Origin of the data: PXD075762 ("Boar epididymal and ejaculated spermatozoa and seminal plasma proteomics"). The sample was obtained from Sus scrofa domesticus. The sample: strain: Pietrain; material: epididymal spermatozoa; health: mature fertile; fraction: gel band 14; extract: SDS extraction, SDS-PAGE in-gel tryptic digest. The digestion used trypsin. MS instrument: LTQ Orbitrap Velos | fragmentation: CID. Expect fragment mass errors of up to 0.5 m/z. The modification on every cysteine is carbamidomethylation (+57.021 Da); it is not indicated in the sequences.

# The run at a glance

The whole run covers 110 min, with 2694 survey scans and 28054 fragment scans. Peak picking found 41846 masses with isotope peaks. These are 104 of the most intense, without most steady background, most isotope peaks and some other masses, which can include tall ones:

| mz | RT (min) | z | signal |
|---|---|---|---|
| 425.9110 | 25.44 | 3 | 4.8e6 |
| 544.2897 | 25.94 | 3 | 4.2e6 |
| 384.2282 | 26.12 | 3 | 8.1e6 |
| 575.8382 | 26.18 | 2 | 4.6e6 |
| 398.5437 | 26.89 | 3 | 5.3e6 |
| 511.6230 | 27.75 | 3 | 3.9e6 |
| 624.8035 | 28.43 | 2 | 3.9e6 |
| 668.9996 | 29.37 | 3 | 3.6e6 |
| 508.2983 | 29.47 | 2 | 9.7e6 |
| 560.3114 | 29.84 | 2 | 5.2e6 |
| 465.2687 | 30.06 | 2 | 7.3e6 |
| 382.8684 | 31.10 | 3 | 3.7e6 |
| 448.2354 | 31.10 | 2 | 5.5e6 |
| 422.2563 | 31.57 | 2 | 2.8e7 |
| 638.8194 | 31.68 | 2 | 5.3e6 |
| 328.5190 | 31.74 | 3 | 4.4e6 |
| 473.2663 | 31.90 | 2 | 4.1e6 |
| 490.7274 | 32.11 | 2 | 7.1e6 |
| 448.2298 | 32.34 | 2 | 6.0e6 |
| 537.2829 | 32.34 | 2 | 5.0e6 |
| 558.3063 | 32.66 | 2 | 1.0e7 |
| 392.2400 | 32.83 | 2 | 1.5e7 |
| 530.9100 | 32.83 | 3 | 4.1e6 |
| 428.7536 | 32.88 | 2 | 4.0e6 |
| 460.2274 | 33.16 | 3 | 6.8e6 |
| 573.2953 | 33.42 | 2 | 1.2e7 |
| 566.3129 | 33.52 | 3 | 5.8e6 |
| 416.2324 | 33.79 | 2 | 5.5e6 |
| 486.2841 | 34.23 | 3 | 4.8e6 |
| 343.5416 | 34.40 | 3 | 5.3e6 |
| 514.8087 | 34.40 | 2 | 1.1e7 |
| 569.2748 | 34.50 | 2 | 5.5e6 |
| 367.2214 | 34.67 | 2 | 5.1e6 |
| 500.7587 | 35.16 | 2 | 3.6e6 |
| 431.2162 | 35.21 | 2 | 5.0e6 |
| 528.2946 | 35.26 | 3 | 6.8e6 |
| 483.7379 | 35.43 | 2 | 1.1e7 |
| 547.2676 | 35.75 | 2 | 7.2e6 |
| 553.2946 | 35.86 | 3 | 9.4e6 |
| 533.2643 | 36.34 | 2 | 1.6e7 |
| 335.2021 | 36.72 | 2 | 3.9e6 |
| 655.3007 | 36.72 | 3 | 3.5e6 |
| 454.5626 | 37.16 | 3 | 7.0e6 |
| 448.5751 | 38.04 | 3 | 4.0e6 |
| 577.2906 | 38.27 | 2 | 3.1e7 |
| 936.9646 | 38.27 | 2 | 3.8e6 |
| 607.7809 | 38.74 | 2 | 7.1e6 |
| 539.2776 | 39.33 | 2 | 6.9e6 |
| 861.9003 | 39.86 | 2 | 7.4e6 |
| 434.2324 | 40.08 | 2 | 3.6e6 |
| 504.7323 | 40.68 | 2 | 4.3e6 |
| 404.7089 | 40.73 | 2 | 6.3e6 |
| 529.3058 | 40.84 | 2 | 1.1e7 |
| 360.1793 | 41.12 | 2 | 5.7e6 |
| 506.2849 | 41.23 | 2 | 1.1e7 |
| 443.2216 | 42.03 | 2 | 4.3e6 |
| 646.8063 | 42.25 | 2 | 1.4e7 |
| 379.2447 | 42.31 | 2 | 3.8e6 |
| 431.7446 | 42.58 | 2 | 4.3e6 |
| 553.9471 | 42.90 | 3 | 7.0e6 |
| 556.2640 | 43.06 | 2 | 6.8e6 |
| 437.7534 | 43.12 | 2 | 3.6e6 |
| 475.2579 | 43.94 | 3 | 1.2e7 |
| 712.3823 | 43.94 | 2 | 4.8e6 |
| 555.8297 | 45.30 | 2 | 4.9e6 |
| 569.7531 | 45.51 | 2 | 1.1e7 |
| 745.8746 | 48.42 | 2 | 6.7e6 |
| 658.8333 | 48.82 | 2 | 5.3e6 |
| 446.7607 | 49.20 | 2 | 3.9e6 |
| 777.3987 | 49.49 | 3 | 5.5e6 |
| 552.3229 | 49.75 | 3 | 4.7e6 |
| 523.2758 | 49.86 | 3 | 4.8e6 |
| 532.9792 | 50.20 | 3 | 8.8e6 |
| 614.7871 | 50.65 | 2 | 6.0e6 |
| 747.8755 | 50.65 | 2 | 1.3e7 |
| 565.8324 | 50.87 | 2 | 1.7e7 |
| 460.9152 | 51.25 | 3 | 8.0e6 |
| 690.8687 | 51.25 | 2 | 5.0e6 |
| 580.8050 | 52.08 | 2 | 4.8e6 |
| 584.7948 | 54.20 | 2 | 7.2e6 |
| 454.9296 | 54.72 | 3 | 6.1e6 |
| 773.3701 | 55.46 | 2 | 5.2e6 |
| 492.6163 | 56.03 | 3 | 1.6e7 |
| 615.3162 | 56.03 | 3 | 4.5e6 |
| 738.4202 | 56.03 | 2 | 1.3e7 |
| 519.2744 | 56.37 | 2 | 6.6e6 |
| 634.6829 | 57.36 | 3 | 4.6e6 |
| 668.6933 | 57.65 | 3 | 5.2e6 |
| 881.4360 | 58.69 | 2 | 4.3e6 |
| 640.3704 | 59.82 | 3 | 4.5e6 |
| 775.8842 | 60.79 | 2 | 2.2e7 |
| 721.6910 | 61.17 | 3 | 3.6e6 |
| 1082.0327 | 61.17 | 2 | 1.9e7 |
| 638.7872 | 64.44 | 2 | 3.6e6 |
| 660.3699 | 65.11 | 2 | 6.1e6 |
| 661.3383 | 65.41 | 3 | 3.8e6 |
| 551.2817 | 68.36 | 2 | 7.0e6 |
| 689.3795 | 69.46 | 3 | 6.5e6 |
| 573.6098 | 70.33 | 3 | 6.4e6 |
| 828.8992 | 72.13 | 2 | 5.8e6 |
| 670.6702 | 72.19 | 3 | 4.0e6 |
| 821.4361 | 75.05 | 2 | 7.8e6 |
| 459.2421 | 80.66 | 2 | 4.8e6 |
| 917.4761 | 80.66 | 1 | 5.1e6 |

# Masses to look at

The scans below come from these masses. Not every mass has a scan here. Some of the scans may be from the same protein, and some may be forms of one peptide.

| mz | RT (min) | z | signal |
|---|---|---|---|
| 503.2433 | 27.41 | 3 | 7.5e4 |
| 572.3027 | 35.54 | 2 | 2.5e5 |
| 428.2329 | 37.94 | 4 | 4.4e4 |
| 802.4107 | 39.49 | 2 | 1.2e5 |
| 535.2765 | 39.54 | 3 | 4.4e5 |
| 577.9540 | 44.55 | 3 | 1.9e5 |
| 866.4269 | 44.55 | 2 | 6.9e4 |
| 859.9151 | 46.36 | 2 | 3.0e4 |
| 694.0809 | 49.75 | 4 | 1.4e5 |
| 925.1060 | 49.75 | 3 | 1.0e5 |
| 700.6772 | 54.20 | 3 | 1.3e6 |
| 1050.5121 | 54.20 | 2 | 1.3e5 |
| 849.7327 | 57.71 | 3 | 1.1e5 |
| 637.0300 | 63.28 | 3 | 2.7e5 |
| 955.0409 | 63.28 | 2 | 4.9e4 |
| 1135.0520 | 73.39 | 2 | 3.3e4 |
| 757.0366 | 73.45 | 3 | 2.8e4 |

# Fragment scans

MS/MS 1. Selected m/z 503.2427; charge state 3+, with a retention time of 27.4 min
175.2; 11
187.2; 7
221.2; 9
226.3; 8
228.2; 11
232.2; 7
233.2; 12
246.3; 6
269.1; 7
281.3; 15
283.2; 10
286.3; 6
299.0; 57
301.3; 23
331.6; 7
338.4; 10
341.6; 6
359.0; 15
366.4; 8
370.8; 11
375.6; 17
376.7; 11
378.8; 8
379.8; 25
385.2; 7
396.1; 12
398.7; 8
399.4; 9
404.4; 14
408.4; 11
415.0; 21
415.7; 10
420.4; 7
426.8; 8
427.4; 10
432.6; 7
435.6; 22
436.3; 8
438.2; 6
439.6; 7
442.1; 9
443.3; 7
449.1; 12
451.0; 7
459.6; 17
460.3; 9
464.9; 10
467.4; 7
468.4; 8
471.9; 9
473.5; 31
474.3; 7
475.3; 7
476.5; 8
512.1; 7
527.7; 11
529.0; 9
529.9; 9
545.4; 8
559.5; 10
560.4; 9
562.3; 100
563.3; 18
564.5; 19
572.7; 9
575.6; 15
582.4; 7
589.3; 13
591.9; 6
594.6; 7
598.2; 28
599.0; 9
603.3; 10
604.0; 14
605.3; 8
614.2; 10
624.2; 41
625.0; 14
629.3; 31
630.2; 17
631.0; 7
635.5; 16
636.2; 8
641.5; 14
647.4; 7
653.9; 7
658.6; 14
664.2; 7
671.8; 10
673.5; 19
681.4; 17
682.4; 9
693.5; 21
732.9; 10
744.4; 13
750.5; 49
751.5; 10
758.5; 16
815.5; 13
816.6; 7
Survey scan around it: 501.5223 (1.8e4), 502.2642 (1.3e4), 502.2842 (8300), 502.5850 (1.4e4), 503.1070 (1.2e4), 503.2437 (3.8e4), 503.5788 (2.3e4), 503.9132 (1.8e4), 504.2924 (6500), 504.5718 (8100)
Fragment ions: {"y4+": 404.4, "y6+ +AS": 562.3, "y7+ +M": 693.5, "y8+ +G": 750.5, "y13++": 653.9, "b7+": 629.3, "b8+ +E": 758.5, "b8++": 379.8, "b9+ +G": 815.5, "b9++": 408.4, "b15++": 681.4, "y6+ 13C": 563.3, "y8+ 13C": 751.5, "b9+ 13C": 816.6}
Plausible peptides:
1) SGGRGDVEGMASSAVK [99%]
Protein: NAD(P)H-hydrate epimerase (NAXE, Q0PIT9)

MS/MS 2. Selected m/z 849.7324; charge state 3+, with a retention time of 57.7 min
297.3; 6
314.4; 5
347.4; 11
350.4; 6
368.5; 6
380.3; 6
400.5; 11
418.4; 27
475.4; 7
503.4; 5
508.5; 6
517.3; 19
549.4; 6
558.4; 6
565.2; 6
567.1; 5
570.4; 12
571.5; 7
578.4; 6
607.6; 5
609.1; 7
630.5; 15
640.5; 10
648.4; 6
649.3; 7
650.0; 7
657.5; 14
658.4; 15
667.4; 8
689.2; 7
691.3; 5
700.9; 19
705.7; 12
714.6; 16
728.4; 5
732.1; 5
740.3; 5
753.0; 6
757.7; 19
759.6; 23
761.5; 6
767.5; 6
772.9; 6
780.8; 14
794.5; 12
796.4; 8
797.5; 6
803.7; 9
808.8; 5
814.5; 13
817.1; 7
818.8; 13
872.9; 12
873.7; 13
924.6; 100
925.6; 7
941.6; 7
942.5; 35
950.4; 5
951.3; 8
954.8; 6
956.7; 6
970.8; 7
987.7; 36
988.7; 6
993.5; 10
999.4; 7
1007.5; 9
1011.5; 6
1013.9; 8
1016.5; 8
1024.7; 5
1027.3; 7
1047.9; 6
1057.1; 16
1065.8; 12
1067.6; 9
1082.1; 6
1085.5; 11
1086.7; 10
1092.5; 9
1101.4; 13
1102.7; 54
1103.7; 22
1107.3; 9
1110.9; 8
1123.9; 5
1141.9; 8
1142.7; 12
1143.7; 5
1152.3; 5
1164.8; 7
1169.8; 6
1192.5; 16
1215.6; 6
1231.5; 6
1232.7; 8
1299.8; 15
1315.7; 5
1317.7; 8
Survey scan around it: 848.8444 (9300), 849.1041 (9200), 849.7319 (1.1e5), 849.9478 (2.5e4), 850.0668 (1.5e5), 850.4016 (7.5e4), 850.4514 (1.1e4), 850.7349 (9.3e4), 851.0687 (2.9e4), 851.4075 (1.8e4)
Fragment ions: {"y3+ +TVK": 347.4, "y4+ +A": 418.4, "y5+ +V": 517.3, "y6+ +I": 630.5, "y7+ +E": 759.6, "y7++": 380.3, "y8+ +N": 873.7, "y9+ +N": 987.7, "y10+ +D": 1102.7, "y14++": 803.7, "b6+": 667.4, "b7+ +F": 814.5, "b8+ +Q": 942.5, "b18++": 1065.8, "b19++ +A": 1101.4, "y12-NH3+": 1299.8, "y14-H2O++": 794.5, "b5-H2O+": 578.4, "b7-H2O+": 796.4, "b8-H2O+": 924.6, "b9-NH3+": 1085.5, "b11-NH3+": 1315.7, "b20-H2O++": 1142.7, "b12-H2O++ or y13-H2O++": 714.6, "b8-H2O+ 13C": 925.6, "y9+ 13C": 988.7, "y10+ 13C": 1103.7}
Plausible peptides:
1) ETHPMAFQCETLDNNEIVATVK [99%]
Protein: Sperm acrosome membrane-associated protein 1 (SPACA1, D5K8A9)

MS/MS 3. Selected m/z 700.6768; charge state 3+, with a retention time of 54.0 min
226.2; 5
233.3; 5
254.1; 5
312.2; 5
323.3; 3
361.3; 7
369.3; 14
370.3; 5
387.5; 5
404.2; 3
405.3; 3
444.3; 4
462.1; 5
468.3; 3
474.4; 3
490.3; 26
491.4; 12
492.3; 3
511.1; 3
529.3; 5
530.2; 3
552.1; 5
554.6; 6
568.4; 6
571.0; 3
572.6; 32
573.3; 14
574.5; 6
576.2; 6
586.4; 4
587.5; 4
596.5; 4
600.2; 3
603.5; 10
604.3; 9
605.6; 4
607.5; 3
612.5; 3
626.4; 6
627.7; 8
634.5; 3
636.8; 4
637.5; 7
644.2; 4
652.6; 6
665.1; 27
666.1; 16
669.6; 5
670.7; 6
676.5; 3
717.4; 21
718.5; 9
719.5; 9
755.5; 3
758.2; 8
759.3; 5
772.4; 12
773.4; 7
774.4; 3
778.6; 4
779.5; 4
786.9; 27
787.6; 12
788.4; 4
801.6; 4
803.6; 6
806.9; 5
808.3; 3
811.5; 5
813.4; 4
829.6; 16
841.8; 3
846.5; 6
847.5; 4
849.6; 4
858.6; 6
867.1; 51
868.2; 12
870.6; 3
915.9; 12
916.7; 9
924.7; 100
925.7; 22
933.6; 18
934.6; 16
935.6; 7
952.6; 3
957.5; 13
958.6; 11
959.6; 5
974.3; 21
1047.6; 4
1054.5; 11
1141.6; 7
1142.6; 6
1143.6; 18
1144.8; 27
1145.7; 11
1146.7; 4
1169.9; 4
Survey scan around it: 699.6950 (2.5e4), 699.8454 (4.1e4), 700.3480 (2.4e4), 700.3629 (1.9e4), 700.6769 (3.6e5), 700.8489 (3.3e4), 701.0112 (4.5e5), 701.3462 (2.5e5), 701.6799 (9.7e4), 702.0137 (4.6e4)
Fragment ions: {"y3+ +SVR": 361.3, "y4+ +E": 490.3, "y5+ +L": 603.5, "y6+ +N": 717.4, "y7+ +E": 846.5, "y8+ +S": 933.6, "y10+ +PI": 1143.6, "y10++": 572.6, "y12++ +GK": 665.1, "y14++ +GW": 786.9, "b3+ +GPV": 254.1, "b4+ +D": 369.3, "b5+ +C": 529.3, "b7+ +GW": 772.4, "b9+ +GK": 957.5, "b10+ +P": 1054.5, "a3+": 226.2, "b12++ or y11-H2O++": 627.7, "b8+ or y7-NH3+": 829.6, "b4+ 13C": 370.3, "y6+ 13C": 718.5, "b7+ 13C": 773.4}
Plausible peptides:
1) GPVDCGWGKPISENLESVR [99%]
Protein: Sperm acrosome membrane-associated protein 1 (SPACA1, D5K8A9)

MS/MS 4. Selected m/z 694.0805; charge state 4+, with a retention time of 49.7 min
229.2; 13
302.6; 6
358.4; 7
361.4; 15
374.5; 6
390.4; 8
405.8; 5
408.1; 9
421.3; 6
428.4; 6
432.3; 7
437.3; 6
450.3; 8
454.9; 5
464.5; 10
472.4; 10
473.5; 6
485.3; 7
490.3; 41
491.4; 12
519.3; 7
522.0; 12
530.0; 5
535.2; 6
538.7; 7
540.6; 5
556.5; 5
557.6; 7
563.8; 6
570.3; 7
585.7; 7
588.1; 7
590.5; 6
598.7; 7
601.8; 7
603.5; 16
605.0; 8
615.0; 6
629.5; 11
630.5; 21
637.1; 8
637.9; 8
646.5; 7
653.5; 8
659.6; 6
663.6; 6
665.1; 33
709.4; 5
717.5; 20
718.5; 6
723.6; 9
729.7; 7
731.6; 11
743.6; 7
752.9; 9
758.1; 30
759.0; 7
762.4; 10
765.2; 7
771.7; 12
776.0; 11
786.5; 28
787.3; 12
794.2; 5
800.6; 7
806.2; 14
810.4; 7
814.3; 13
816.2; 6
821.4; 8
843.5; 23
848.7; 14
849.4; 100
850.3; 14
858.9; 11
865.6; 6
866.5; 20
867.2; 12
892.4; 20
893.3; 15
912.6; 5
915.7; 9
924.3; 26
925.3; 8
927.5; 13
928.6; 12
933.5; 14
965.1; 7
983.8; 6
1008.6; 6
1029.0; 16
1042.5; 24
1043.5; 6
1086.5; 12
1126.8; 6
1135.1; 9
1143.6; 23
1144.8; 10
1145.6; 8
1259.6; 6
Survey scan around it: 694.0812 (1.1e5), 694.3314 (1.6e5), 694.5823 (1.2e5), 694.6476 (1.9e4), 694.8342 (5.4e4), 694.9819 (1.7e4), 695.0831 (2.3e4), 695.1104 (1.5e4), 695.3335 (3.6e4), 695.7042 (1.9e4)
Relative to scan 3, this peptide measures about 673.28 Da heavier. Recurring here: that scan's y3+, y4+, y5+, y6+, y8+, y10+, y12++ and y14++. Shifted by that mass: scan 3's b3+ to 927.5 (b8+ here), b4+ to 1042.5 (b9+ here).
Fragment ions: {"y3+ +SVR": 361.4, "y4+ +E": 490.3, "y5+ +L": 603.5, "y6+ +N": 717.5, "y8+ +SE": 933.5, "y10+ +PI": 1143.6, "y12++ +GK": 665.1, "y13++ +W": 758.1, "y14++ +G": 786.5, "y15++ +C": 866.5, "y16++ +D": 924.3, "y20+++": 752.9, "y22+++ +EC": 849.4, "y23+++ +E": 892.4, "b2+ +VE": 229.2, "b8+": 927.5, "b8++": 464.5, "b9+ +D": 1042.5, "b9++": 522.0, "b10++ +C": 601.8, "b11+ +G": 1259.6, "b11++": 630.5, "b12++ +W": 723.6, "b18++": 1029.0, "b20+++ +NL": 762.4, "b7-H2O+": 810.4, "y4+ 13C": 491.4, "y6+ 13C": 718.5, "b9+ 13C": 1043.5}
Plausible peptides:
1) VEECRGPVDCGWGKPISENLESVR [99%]
Protein: Sperm acrosome membrane-associated protein 1 (SPACA1, D5K8A9)

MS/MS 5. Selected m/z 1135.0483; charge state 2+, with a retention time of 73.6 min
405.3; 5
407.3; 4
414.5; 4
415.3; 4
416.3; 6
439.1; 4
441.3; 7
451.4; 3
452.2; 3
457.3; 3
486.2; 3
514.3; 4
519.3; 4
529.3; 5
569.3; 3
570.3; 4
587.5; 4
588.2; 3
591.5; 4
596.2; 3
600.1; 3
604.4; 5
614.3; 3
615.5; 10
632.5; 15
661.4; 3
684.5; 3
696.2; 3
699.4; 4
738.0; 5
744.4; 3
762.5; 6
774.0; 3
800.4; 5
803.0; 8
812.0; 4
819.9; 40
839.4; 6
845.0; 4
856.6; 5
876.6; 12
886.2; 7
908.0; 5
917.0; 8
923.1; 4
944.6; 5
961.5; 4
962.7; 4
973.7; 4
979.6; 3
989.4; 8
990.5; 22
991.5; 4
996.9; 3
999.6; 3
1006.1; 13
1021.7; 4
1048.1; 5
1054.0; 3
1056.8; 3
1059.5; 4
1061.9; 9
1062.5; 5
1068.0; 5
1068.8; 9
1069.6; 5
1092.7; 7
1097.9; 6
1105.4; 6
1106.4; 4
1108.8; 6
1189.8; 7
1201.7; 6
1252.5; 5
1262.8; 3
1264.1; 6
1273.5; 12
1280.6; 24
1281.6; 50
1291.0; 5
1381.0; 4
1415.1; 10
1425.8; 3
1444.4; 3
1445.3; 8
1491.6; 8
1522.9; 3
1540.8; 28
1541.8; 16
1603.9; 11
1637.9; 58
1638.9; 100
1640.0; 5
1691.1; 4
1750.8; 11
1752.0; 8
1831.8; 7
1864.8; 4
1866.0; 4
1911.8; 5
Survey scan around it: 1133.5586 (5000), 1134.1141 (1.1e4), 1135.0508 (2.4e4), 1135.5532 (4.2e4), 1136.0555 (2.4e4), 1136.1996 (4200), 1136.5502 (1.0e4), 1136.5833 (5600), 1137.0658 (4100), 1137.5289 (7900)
Fragment ions: {"y3+ +RLQ": 416.3, "y10+": 1280.6, "y12+ +PY": 1540.8, "y13+ +P": 1637.9, "y14+ +L": 1750.8, "b3+ +YQL": 405.3, "b4+ +N": 519.3, "b5+ +L": 632.5, "b10+": 1201.7, "y5-NH3+": 661.4, "y10-H2O+": 1262.8, "y11-H2O+": 1425.8, "y12-H2O+": 1522.9, "b5-H2O+": 614.3, "b5-NH3+": 615.5, "a5+": 604.4, "a8+": 961.5, "b8+ or y16++": 989.4, "y8+ or b9-H2O+": 1068.8, "y12+ 13C": 1541.8}
Plausible peptides:
1) YQLNLPPYPDTECVYRLQ [99%]
Protein: NAD(P)H-hydrate epimerase (NAXE, Q0PIT9)

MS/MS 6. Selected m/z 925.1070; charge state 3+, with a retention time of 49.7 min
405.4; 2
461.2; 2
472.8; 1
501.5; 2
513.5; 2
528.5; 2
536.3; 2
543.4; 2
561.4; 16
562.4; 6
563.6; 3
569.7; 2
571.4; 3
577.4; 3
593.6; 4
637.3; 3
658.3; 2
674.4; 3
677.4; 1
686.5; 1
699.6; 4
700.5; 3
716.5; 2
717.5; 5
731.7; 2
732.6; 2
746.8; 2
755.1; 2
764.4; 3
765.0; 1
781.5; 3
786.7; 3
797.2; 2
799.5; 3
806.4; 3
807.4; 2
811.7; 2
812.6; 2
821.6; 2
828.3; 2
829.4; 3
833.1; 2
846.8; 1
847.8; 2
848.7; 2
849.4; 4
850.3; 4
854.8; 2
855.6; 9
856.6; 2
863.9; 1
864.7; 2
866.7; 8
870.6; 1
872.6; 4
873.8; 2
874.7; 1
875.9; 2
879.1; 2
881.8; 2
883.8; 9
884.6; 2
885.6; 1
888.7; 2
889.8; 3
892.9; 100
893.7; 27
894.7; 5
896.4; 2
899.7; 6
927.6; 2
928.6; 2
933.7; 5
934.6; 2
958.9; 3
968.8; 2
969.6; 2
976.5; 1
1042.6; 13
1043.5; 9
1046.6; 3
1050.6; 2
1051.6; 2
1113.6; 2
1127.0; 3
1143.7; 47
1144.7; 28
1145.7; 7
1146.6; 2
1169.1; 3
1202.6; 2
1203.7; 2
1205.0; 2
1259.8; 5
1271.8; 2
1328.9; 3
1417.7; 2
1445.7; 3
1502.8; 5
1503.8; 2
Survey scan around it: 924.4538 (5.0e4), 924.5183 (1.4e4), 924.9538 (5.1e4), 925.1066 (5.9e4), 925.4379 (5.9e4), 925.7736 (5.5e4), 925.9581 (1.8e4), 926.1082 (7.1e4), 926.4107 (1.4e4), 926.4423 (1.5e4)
The same neutral mass as scan 4, at another charge and at about the same time. The peaks in common include scan 4's b8+, b9+, b11+, y6+, y8+, y10+, y14++ and y15++.
Fragment ions: {"y6+": 717.5, "y8+ +SE": 933.7, "y9+ +I": 1046.6, "y10+ +P": 1143.7, "y12+ +GK": 1328.9, "y14++ +GW": 786.7, "y15++ +C": 866.7, "y19++": 1050.6, "b5+": 674.4, "b8+ +GPV": 927.6, "b9+ +D": 1042.6, "b11+ +CG": 1259.8, "b12+ +W": 1445.7, "b13+ +G": 1502.8, "b15++ +KP": 864.7, "y6-H2O+": 699.6, "b15-H2O++": 855.6, "y8+ 13C": 934.6, "b9+ 13C": 1043.5, "y10+ 13C": 1144.7, "b13+ 13C": 1503.8}
Plausible peptides:
1) VEECRGPVDCGWGKPISENLESVR [99%]
Protein: Sperm acrosome membrane-associated protein 1 (SPACA1, D5K8A9)

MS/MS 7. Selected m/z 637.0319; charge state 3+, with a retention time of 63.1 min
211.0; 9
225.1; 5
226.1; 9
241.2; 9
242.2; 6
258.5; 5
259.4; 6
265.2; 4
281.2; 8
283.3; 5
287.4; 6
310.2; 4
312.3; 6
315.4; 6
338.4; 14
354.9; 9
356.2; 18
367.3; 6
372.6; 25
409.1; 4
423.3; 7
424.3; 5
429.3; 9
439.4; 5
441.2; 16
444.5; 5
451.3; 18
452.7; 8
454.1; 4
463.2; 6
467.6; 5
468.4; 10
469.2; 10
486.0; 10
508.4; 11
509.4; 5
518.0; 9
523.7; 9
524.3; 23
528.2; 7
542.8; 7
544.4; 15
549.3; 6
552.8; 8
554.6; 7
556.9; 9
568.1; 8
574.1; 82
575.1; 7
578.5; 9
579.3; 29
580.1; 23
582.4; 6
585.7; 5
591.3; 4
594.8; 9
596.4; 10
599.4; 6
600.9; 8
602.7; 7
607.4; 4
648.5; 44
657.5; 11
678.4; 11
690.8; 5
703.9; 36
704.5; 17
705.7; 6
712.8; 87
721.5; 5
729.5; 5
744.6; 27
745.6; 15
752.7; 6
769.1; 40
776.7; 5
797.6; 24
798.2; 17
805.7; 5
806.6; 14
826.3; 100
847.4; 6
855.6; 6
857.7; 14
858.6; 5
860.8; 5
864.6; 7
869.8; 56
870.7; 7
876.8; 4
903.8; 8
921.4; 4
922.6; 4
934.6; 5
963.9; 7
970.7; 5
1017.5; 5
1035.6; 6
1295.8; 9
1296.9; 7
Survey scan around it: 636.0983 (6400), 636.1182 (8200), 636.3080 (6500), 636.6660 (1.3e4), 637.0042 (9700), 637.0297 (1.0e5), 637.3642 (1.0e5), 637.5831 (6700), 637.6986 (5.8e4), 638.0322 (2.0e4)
Fragment ions: {"y5+": 544.4, "y6+ +L": 657.5, "y7+ +S": 744.6, "y8+ +I": 857.7, "y9+ +L": 970.7, "y9++": 486.0, "y12+ +PDL": 1295.8, "y12++": 648.5, "y13++ +Q": 712.8, "y14++ +I": 769.1, "y15++ +G": 797.6, "y16++ +G": 826.3, "y17++ +S": 869.8, "b3+ +GNS": 259.4, "b3-H2O+": 241.2, "b6-H2O+": 468.4, "b6-NH3+": 469.2, "b7-H2O+": 596.4, "b11-H2O++": 518.0, "y7+ 13C": 745.6, "y8+ 13C": 858.6, "y12+ 13C": 1296.9}
Plausible peptides:
1) GNSGGIQPDLLISLTAPKK [99%]
Protein: NAD(P)H-hydrate epimerase (NAXE, Q0PIT9)

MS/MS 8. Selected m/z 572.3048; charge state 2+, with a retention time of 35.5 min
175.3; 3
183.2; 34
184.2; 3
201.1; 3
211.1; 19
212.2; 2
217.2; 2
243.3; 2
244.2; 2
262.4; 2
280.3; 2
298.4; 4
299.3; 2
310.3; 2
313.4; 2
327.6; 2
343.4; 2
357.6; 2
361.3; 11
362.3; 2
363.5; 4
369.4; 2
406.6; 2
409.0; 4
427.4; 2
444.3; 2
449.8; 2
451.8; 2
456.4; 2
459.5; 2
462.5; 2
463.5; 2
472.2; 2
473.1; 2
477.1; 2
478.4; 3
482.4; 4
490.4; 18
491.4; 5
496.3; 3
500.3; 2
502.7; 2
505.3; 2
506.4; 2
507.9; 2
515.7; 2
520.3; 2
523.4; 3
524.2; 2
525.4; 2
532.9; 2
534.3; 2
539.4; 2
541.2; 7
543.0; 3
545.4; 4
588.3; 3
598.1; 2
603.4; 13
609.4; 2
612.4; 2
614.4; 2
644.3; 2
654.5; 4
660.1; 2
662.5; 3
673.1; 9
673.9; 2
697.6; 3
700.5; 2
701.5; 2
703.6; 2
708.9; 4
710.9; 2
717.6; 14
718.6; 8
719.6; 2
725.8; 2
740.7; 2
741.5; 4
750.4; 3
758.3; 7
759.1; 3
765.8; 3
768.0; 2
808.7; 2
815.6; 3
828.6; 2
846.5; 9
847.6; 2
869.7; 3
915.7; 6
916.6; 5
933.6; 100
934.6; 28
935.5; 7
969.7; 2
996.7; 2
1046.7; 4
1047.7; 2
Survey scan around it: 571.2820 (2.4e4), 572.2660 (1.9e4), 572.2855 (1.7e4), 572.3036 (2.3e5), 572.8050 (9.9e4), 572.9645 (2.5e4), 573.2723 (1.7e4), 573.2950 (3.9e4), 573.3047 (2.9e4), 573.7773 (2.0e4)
Compared with scan 3, this peptide measures about 956.41 Da lighter. Recurring here: scan 3's y3+, y4+, y5+, y6+, y7+ and y8+.
Fragment ions: {"y1+ +R": 175.3, "y3+ +SV": 361.3, "y4+ +E": 490.4, "y5+ +L": 603.4, "y6+ +N": 717.6, "y7+ +E": 846.5, "y8+ +S": 933.6, "y9+ +I": 1046.7, "b2+ +PI": 211.1, "b3+ +S": 298.4, "b4+ +E": 427.4, "b6+ +NL": 654.5, "y3-H2O+": 343.4, "b3-H2O+": 280.3, "b5-H2O+": 523.4, "a2+": 183.2, "y3+ 13C": 362.3, "y4+ 13C": 491.4, "y6+ 13C": 718.6, "y7+ 13C": 847.6, "y8+ 13C": 934.6, "y9+ 13C": 1047.7}
Plausible peptides:
1) PISENLESVR [99%]
Protein: Sperm acrosome membrane-associated protein 1 (SPACA1, D5K8A9)

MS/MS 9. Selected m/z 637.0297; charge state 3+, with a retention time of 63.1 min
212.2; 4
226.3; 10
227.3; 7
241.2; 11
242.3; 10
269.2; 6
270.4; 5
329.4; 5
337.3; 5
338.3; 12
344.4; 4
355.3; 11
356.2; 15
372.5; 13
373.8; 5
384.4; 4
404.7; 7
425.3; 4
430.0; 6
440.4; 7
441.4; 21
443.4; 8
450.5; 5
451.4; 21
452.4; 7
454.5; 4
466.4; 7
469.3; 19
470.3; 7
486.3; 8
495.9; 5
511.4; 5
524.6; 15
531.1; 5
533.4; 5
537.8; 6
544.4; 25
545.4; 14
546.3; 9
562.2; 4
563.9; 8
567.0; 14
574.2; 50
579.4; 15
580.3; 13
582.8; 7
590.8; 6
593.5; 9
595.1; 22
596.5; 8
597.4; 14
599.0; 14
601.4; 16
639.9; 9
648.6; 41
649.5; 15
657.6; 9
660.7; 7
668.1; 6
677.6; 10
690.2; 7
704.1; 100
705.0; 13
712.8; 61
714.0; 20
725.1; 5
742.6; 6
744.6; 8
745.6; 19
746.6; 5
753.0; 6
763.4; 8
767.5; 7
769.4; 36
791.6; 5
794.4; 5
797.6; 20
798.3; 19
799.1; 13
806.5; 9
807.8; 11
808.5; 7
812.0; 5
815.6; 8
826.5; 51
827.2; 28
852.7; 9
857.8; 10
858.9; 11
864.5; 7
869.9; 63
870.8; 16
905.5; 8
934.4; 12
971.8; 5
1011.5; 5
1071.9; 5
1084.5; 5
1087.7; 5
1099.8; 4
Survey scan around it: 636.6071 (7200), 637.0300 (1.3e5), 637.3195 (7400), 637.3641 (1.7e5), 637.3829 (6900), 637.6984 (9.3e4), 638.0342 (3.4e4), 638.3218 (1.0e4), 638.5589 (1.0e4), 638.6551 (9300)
The same precursor as scan 7 and at about the same time. Shared peaks include scan 7's y5+, y6+, y7+, y8+, y12++, y13++, y15++ and y17++.
Fragment ions: {"y3+ +PKK": 372.5, "y4+ +A": 443.4, "y5+ +T": 544.4, "y6+ +L": 657.6, "y7+ +S": 744.6, "y8+ +I": 857.8, "y12++": 648.6, "y13++ +Q": 712.8, "y15++ +GI": 797.6, "y17++ +SG": 869.9, "b6+": 486.3, "y4-H2O+": 425.3, "y3-NH3+ or b5-H2O+": 355.3, "b12-H2O++ or y17-H2O+++": 574.2, "b16++ or y14++": 769.4, "b9+ or y16++": 826.5}
Plausible peptides:
1) GNSGGIQPDLLISLTAPKK [99%]
Protein: NAD(P)H-hydrate epimerase (NAXE, Q0PIT9)

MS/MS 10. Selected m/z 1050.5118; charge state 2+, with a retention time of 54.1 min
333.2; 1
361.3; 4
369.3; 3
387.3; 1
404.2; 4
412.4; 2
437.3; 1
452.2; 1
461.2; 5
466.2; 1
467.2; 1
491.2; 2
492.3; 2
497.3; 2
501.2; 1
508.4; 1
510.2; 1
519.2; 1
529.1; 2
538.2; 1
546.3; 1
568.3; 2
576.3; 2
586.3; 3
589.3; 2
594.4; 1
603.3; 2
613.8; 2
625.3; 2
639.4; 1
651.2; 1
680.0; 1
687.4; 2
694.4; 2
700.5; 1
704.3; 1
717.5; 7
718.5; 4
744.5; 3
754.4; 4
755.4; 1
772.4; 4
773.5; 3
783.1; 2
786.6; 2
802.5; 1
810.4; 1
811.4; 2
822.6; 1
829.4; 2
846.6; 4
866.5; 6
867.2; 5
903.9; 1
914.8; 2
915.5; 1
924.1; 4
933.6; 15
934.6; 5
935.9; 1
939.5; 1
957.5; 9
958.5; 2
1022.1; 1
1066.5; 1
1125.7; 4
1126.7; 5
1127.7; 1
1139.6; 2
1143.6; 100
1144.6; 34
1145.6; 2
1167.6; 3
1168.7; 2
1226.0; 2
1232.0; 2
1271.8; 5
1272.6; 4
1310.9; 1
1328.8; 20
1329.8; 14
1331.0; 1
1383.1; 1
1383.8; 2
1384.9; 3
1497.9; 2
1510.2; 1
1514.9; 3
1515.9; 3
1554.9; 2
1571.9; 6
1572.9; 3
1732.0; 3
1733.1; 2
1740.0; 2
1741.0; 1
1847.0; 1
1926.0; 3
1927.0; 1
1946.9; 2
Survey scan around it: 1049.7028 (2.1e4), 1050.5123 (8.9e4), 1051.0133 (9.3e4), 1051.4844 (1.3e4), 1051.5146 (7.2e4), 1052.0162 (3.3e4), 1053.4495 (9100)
Same neutral mass as scan 3, at another charge and at about the same time. Shared peaks include that scan's b4+, b7+, b9+, y3+, y6+, y7+, y8+ and y10+.
Fragment ions: {"y3+ +SVR": 361.3, "y6+ +NLE": 717.5, "y7+ +E": 846.6, "y8+ +S": 933.6, "y10+ +PI": 1143.6, "y11+ +K": 1271.8, "y12+ +G": 1328.8, "y13+ +W": 1514.9, "y14+ +G": 1571.9, "y15+ +C": 1732.0, "y15++": 866.5, "y16++ +D": 924.1, "b4+": 369.3, "b6+ +CG": 586.3, "b7+ +W": 772.4, "b9+ +GK": 957.5, "b11+ +PI": 1167.6, "b13+ +SE": 1383.8, "b18+": 1926.0, "y10-H2O+": 1125.7, "y10-NH3+": 1126.7, "b6-H2O+": 568.3, "b7-H2O+": 754.4, "a7+": 744.5, "y6+ 13C": 718.5, "b7-H2O+ 13C": 755.4, "b7+ 13C": 773.5, "y8+ 13C": 934.6, "b9+ 13C": 958.5, "y10-NH3+ 13C": 1127.7, "y10+ 13C": 1144.6, "b11+ 13C": 1168.7, "y11+ 13C": 1272.6, "y12+ 13C": 1329.8, "y13+ 13C": 1515.9, "y14+ 13C": 1572.9, "y15+ 13C": 1733.1, "b18+ 13C": 1927.0}
Plausible peptides:
1) GPVDCGWGKPISENLESVR [99%]
Protein: Sperm acrosome membrane-associated protein 1 (SPACA1, D5K8A9)

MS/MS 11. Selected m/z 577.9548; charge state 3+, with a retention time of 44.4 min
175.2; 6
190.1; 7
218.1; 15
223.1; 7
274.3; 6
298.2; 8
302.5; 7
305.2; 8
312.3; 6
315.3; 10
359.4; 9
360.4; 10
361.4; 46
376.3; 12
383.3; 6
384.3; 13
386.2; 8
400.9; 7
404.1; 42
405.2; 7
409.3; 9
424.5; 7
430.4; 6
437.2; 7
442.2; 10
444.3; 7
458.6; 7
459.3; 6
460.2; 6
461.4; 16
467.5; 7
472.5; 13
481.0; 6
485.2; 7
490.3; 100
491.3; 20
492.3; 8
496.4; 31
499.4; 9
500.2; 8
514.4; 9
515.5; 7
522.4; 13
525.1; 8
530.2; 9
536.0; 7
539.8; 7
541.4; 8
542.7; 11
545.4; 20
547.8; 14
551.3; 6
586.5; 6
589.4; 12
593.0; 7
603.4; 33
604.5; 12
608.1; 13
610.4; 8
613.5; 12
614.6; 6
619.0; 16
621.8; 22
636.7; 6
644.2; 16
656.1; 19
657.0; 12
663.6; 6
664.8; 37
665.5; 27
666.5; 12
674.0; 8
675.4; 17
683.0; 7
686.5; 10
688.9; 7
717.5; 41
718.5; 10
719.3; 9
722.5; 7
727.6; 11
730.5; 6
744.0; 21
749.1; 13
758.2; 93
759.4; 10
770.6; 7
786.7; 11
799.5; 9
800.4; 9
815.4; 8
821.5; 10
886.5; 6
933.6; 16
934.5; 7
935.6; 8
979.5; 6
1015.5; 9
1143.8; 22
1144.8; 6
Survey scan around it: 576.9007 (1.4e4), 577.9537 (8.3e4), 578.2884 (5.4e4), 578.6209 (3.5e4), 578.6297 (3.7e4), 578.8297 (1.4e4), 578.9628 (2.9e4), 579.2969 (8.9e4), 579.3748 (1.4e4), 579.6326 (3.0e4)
Compared with scan 3, this peptide measures about 368.17 Da lighter. Shared peaks include that scan's y3+, y4+, y5+, y6+, y8+, y10+, y12++ and y14++. Shifted by that mass: scan 3's b7+ to 404.1 (b3+ here), b9+ to 589.4 (b5+ here).
Fragment ions: {"y1+ +R": 175.2, "y2+ +V": 274.3, "y3+ +S": 361.4, "y4+ +E": 490.3, "y5+ +L": 603.4, "y6+ +N": 717.5, "y6++": 359.4, "y8+ +SE": 933.6, "y8++": 467.5, "y10+ +PI": 1143.8, "y12++ +GK": 664.8, "y13++ +W": 758.2, "y14++ +G": 786.7, "b2+ +CG": 218.1, "b3+ +W": 404.1, "b5+ +GK": 589.4, "b7+ +PI": 799.5, "b8+ +S": 886.5, "b9+ +E": 1015.5, "b11++ +NL": 621.8, "b12++ +E": 686.5, "y5-NH3+": 586.5, "b3-H2O+": 386.2, "b9-H2O++": 499.4, "a2+": 190.1, "a3+": 376.3, "b3+ 13C": 405.2, "y4+ 13C": 491.3, "y5+ 13C": 604.5, "y6+ 13C": 718.5, "y8+ 13C": 934.5, "y10+ 13C": 1144.8}
Plausible peptides:
1) CGWGKPISENLESVR [99%]
Protein: Sperm acrosome membrane-associated protein 1 (SPACA1, D5K8A9)

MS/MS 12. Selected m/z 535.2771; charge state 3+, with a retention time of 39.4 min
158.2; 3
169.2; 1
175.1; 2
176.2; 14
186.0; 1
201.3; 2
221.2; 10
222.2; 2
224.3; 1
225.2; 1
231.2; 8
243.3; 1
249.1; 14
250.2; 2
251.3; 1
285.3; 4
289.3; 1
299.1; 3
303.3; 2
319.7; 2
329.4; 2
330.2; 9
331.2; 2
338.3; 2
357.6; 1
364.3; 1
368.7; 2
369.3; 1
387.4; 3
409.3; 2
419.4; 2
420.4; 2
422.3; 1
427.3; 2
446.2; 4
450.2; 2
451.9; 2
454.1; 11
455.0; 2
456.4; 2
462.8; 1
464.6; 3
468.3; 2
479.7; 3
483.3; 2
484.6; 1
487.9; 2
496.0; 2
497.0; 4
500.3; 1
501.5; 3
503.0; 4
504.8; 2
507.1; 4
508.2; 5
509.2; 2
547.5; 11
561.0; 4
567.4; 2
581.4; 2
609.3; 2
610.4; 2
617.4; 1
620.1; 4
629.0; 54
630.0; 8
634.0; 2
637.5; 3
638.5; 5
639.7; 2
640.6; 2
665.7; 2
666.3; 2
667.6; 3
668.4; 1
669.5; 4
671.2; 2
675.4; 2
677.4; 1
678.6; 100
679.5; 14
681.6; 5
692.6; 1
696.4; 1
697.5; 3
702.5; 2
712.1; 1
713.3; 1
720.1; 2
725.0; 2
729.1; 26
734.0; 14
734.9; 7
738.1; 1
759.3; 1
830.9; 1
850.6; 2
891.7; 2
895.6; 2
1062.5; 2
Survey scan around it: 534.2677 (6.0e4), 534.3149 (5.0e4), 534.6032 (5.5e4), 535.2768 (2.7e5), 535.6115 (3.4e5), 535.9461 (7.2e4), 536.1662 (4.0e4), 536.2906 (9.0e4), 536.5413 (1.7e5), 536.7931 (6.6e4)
Fragment ions: {"y1+ +R": 175.1, "y3+ +M[Oxidation]K": 450.2, "y7++": 446.2, "y8++ +T": 497.0, "y9++ +T": 547.5, "y10++ +Y": 629.0, "y11++ +V": 678.6, "y12++ +T": 729.1, "b2+ +FT": 249.1, "y1-NH3+": 158.2, "y2-H2O+": 285.3, "b2-H2O+": 231.2, "b3-H2O+": 330.2, "a2+": 221.2}
Plausible peptides:
1) FTVYTTAELQM[Oxidation]KR [99%]
Protein: Sperm acrosome membrane-associated protein 1 (SPACA1, D5K8A9)

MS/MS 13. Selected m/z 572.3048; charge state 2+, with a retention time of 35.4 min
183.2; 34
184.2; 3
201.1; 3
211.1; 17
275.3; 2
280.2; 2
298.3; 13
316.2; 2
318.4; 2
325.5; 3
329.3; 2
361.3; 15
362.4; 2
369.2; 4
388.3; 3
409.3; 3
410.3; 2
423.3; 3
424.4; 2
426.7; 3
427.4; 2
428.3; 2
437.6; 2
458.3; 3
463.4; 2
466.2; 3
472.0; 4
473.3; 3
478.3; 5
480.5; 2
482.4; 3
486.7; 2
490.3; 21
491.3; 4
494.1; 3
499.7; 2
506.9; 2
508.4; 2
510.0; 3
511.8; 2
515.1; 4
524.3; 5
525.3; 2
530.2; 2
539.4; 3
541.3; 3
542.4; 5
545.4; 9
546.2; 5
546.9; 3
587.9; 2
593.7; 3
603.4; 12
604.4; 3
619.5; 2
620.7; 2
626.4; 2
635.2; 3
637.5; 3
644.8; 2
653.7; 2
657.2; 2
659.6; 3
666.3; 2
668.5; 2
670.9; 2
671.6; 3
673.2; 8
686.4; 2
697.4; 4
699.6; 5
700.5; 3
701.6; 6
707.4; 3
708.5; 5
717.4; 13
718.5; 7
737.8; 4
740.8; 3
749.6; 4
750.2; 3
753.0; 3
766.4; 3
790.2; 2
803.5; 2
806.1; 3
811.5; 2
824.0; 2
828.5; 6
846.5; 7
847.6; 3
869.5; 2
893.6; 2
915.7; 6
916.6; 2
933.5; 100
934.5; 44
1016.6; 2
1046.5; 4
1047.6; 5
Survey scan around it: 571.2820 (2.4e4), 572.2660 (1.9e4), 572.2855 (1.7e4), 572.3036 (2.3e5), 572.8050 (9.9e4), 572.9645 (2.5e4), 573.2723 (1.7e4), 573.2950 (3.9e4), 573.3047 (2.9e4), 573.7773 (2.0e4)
The same precursor as scan 8 and at about the same time. Shared peaks include scan 8's b4+, y3+, y4+, y5+, y6+, y7+, y8+ and y9+.
Fragment ions: {"y3+ +SVR": 361.3, "y4+ +E": 490.3, "y5+ +L": 603.4, "y6+ +N": 717.4, "y7+ +E": 846.5, "y8+ +S": 933.5, "y9+ +I": 1046.5, "b2+ +PI": 211.1, "b3+ +S": 298.3, "b4+ +E": 427.4, "b5+ +N": 541.3, "y4-NH3+": 473.3, "y7-H2O+": 828.5, "b3-H2O+": 280.2, "b4-H2O+": 409.3, "b7-NH3+": 766.4, "a2+": 183.2, "y3+ 13C": 362.4, "y4+ 13C": 491.3, "y5+ 13C": 604.4, "y6+ 13C": 718.5, "y7+ 13C": 847.6, "y8+ 13C": 934.5}
Plausible peptides:
1) PISENLESVR [99%]
Protein: Sperm acrosome membrane-associated protein 1 (SPACA1, D5K8A9)

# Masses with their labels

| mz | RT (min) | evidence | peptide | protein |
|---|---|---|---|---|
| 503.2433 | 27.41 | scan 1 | SGGRGDVEGMASSAVK | NAXE |
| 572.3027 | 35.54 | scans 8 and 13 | PISENLESVR | SPACA1 |
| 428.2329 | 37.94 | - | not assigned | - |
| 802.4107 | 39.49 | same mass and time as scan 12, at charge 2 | FTVYTTAELQM[Oxidation]KR | SPACA1 |
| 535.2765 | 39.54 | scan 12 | FTVYTTAELQM[Oxidation]KR | SPACA1 |
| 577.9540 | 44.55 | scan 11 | CGWGKPISENLESVR | SPACA1 |
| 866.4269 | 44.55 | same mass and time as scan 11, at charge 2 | CGWGKPISENLESVR | SPACA1 |
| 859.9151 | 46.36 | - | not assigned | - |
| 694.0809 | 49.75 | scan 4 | VEECRGPVDCGWGKPISENLESVR | SPACA1 |
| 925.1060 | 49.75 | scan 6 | VEECRGPVDCGWGKPISENLESVR | SPACA1 |
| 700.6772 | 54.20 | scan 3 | GPVDCGWGKPISENLESVR | SPACA1 |
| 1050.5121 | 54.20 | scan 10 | GPVDCGWGKPISENLESVR | SPACA1 |
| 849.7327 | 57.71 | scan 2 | ETHPMAFQCETLDNNEIVATVK | SPACA1 |
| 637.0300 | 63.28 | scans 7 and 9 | GNSGGIQPDLLISLTAPKK | NAXE |
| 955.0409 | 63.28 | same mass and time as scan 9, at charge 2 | GNSGGIQPDLLISLTAPKK | NAXE |
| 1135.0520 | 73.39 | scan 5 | YQLNLPPYPDTECVYRLQ | NAXE |
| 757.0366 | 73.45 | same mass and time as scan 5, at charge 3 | YQLNLPPYPDTECVYRLQ | NAXE |

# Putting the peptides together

- Scans 1, 5, 7 and 9: 3 peptides of NAD(P)H-hydrate epimerase (NAXE, Q0PIT9). These scans cover residues 43-58, 228-246 and 271-288 of its 288 residues.
- Scans 2, 3, 4, 6, 8, 10, 11, 12 and 13: 6 peptides of Sperm acrosome membrane-associated protein 1 (SPACA1, D5K8A9). These scans cover residues 112-135 and 175-209 of its 295 residues.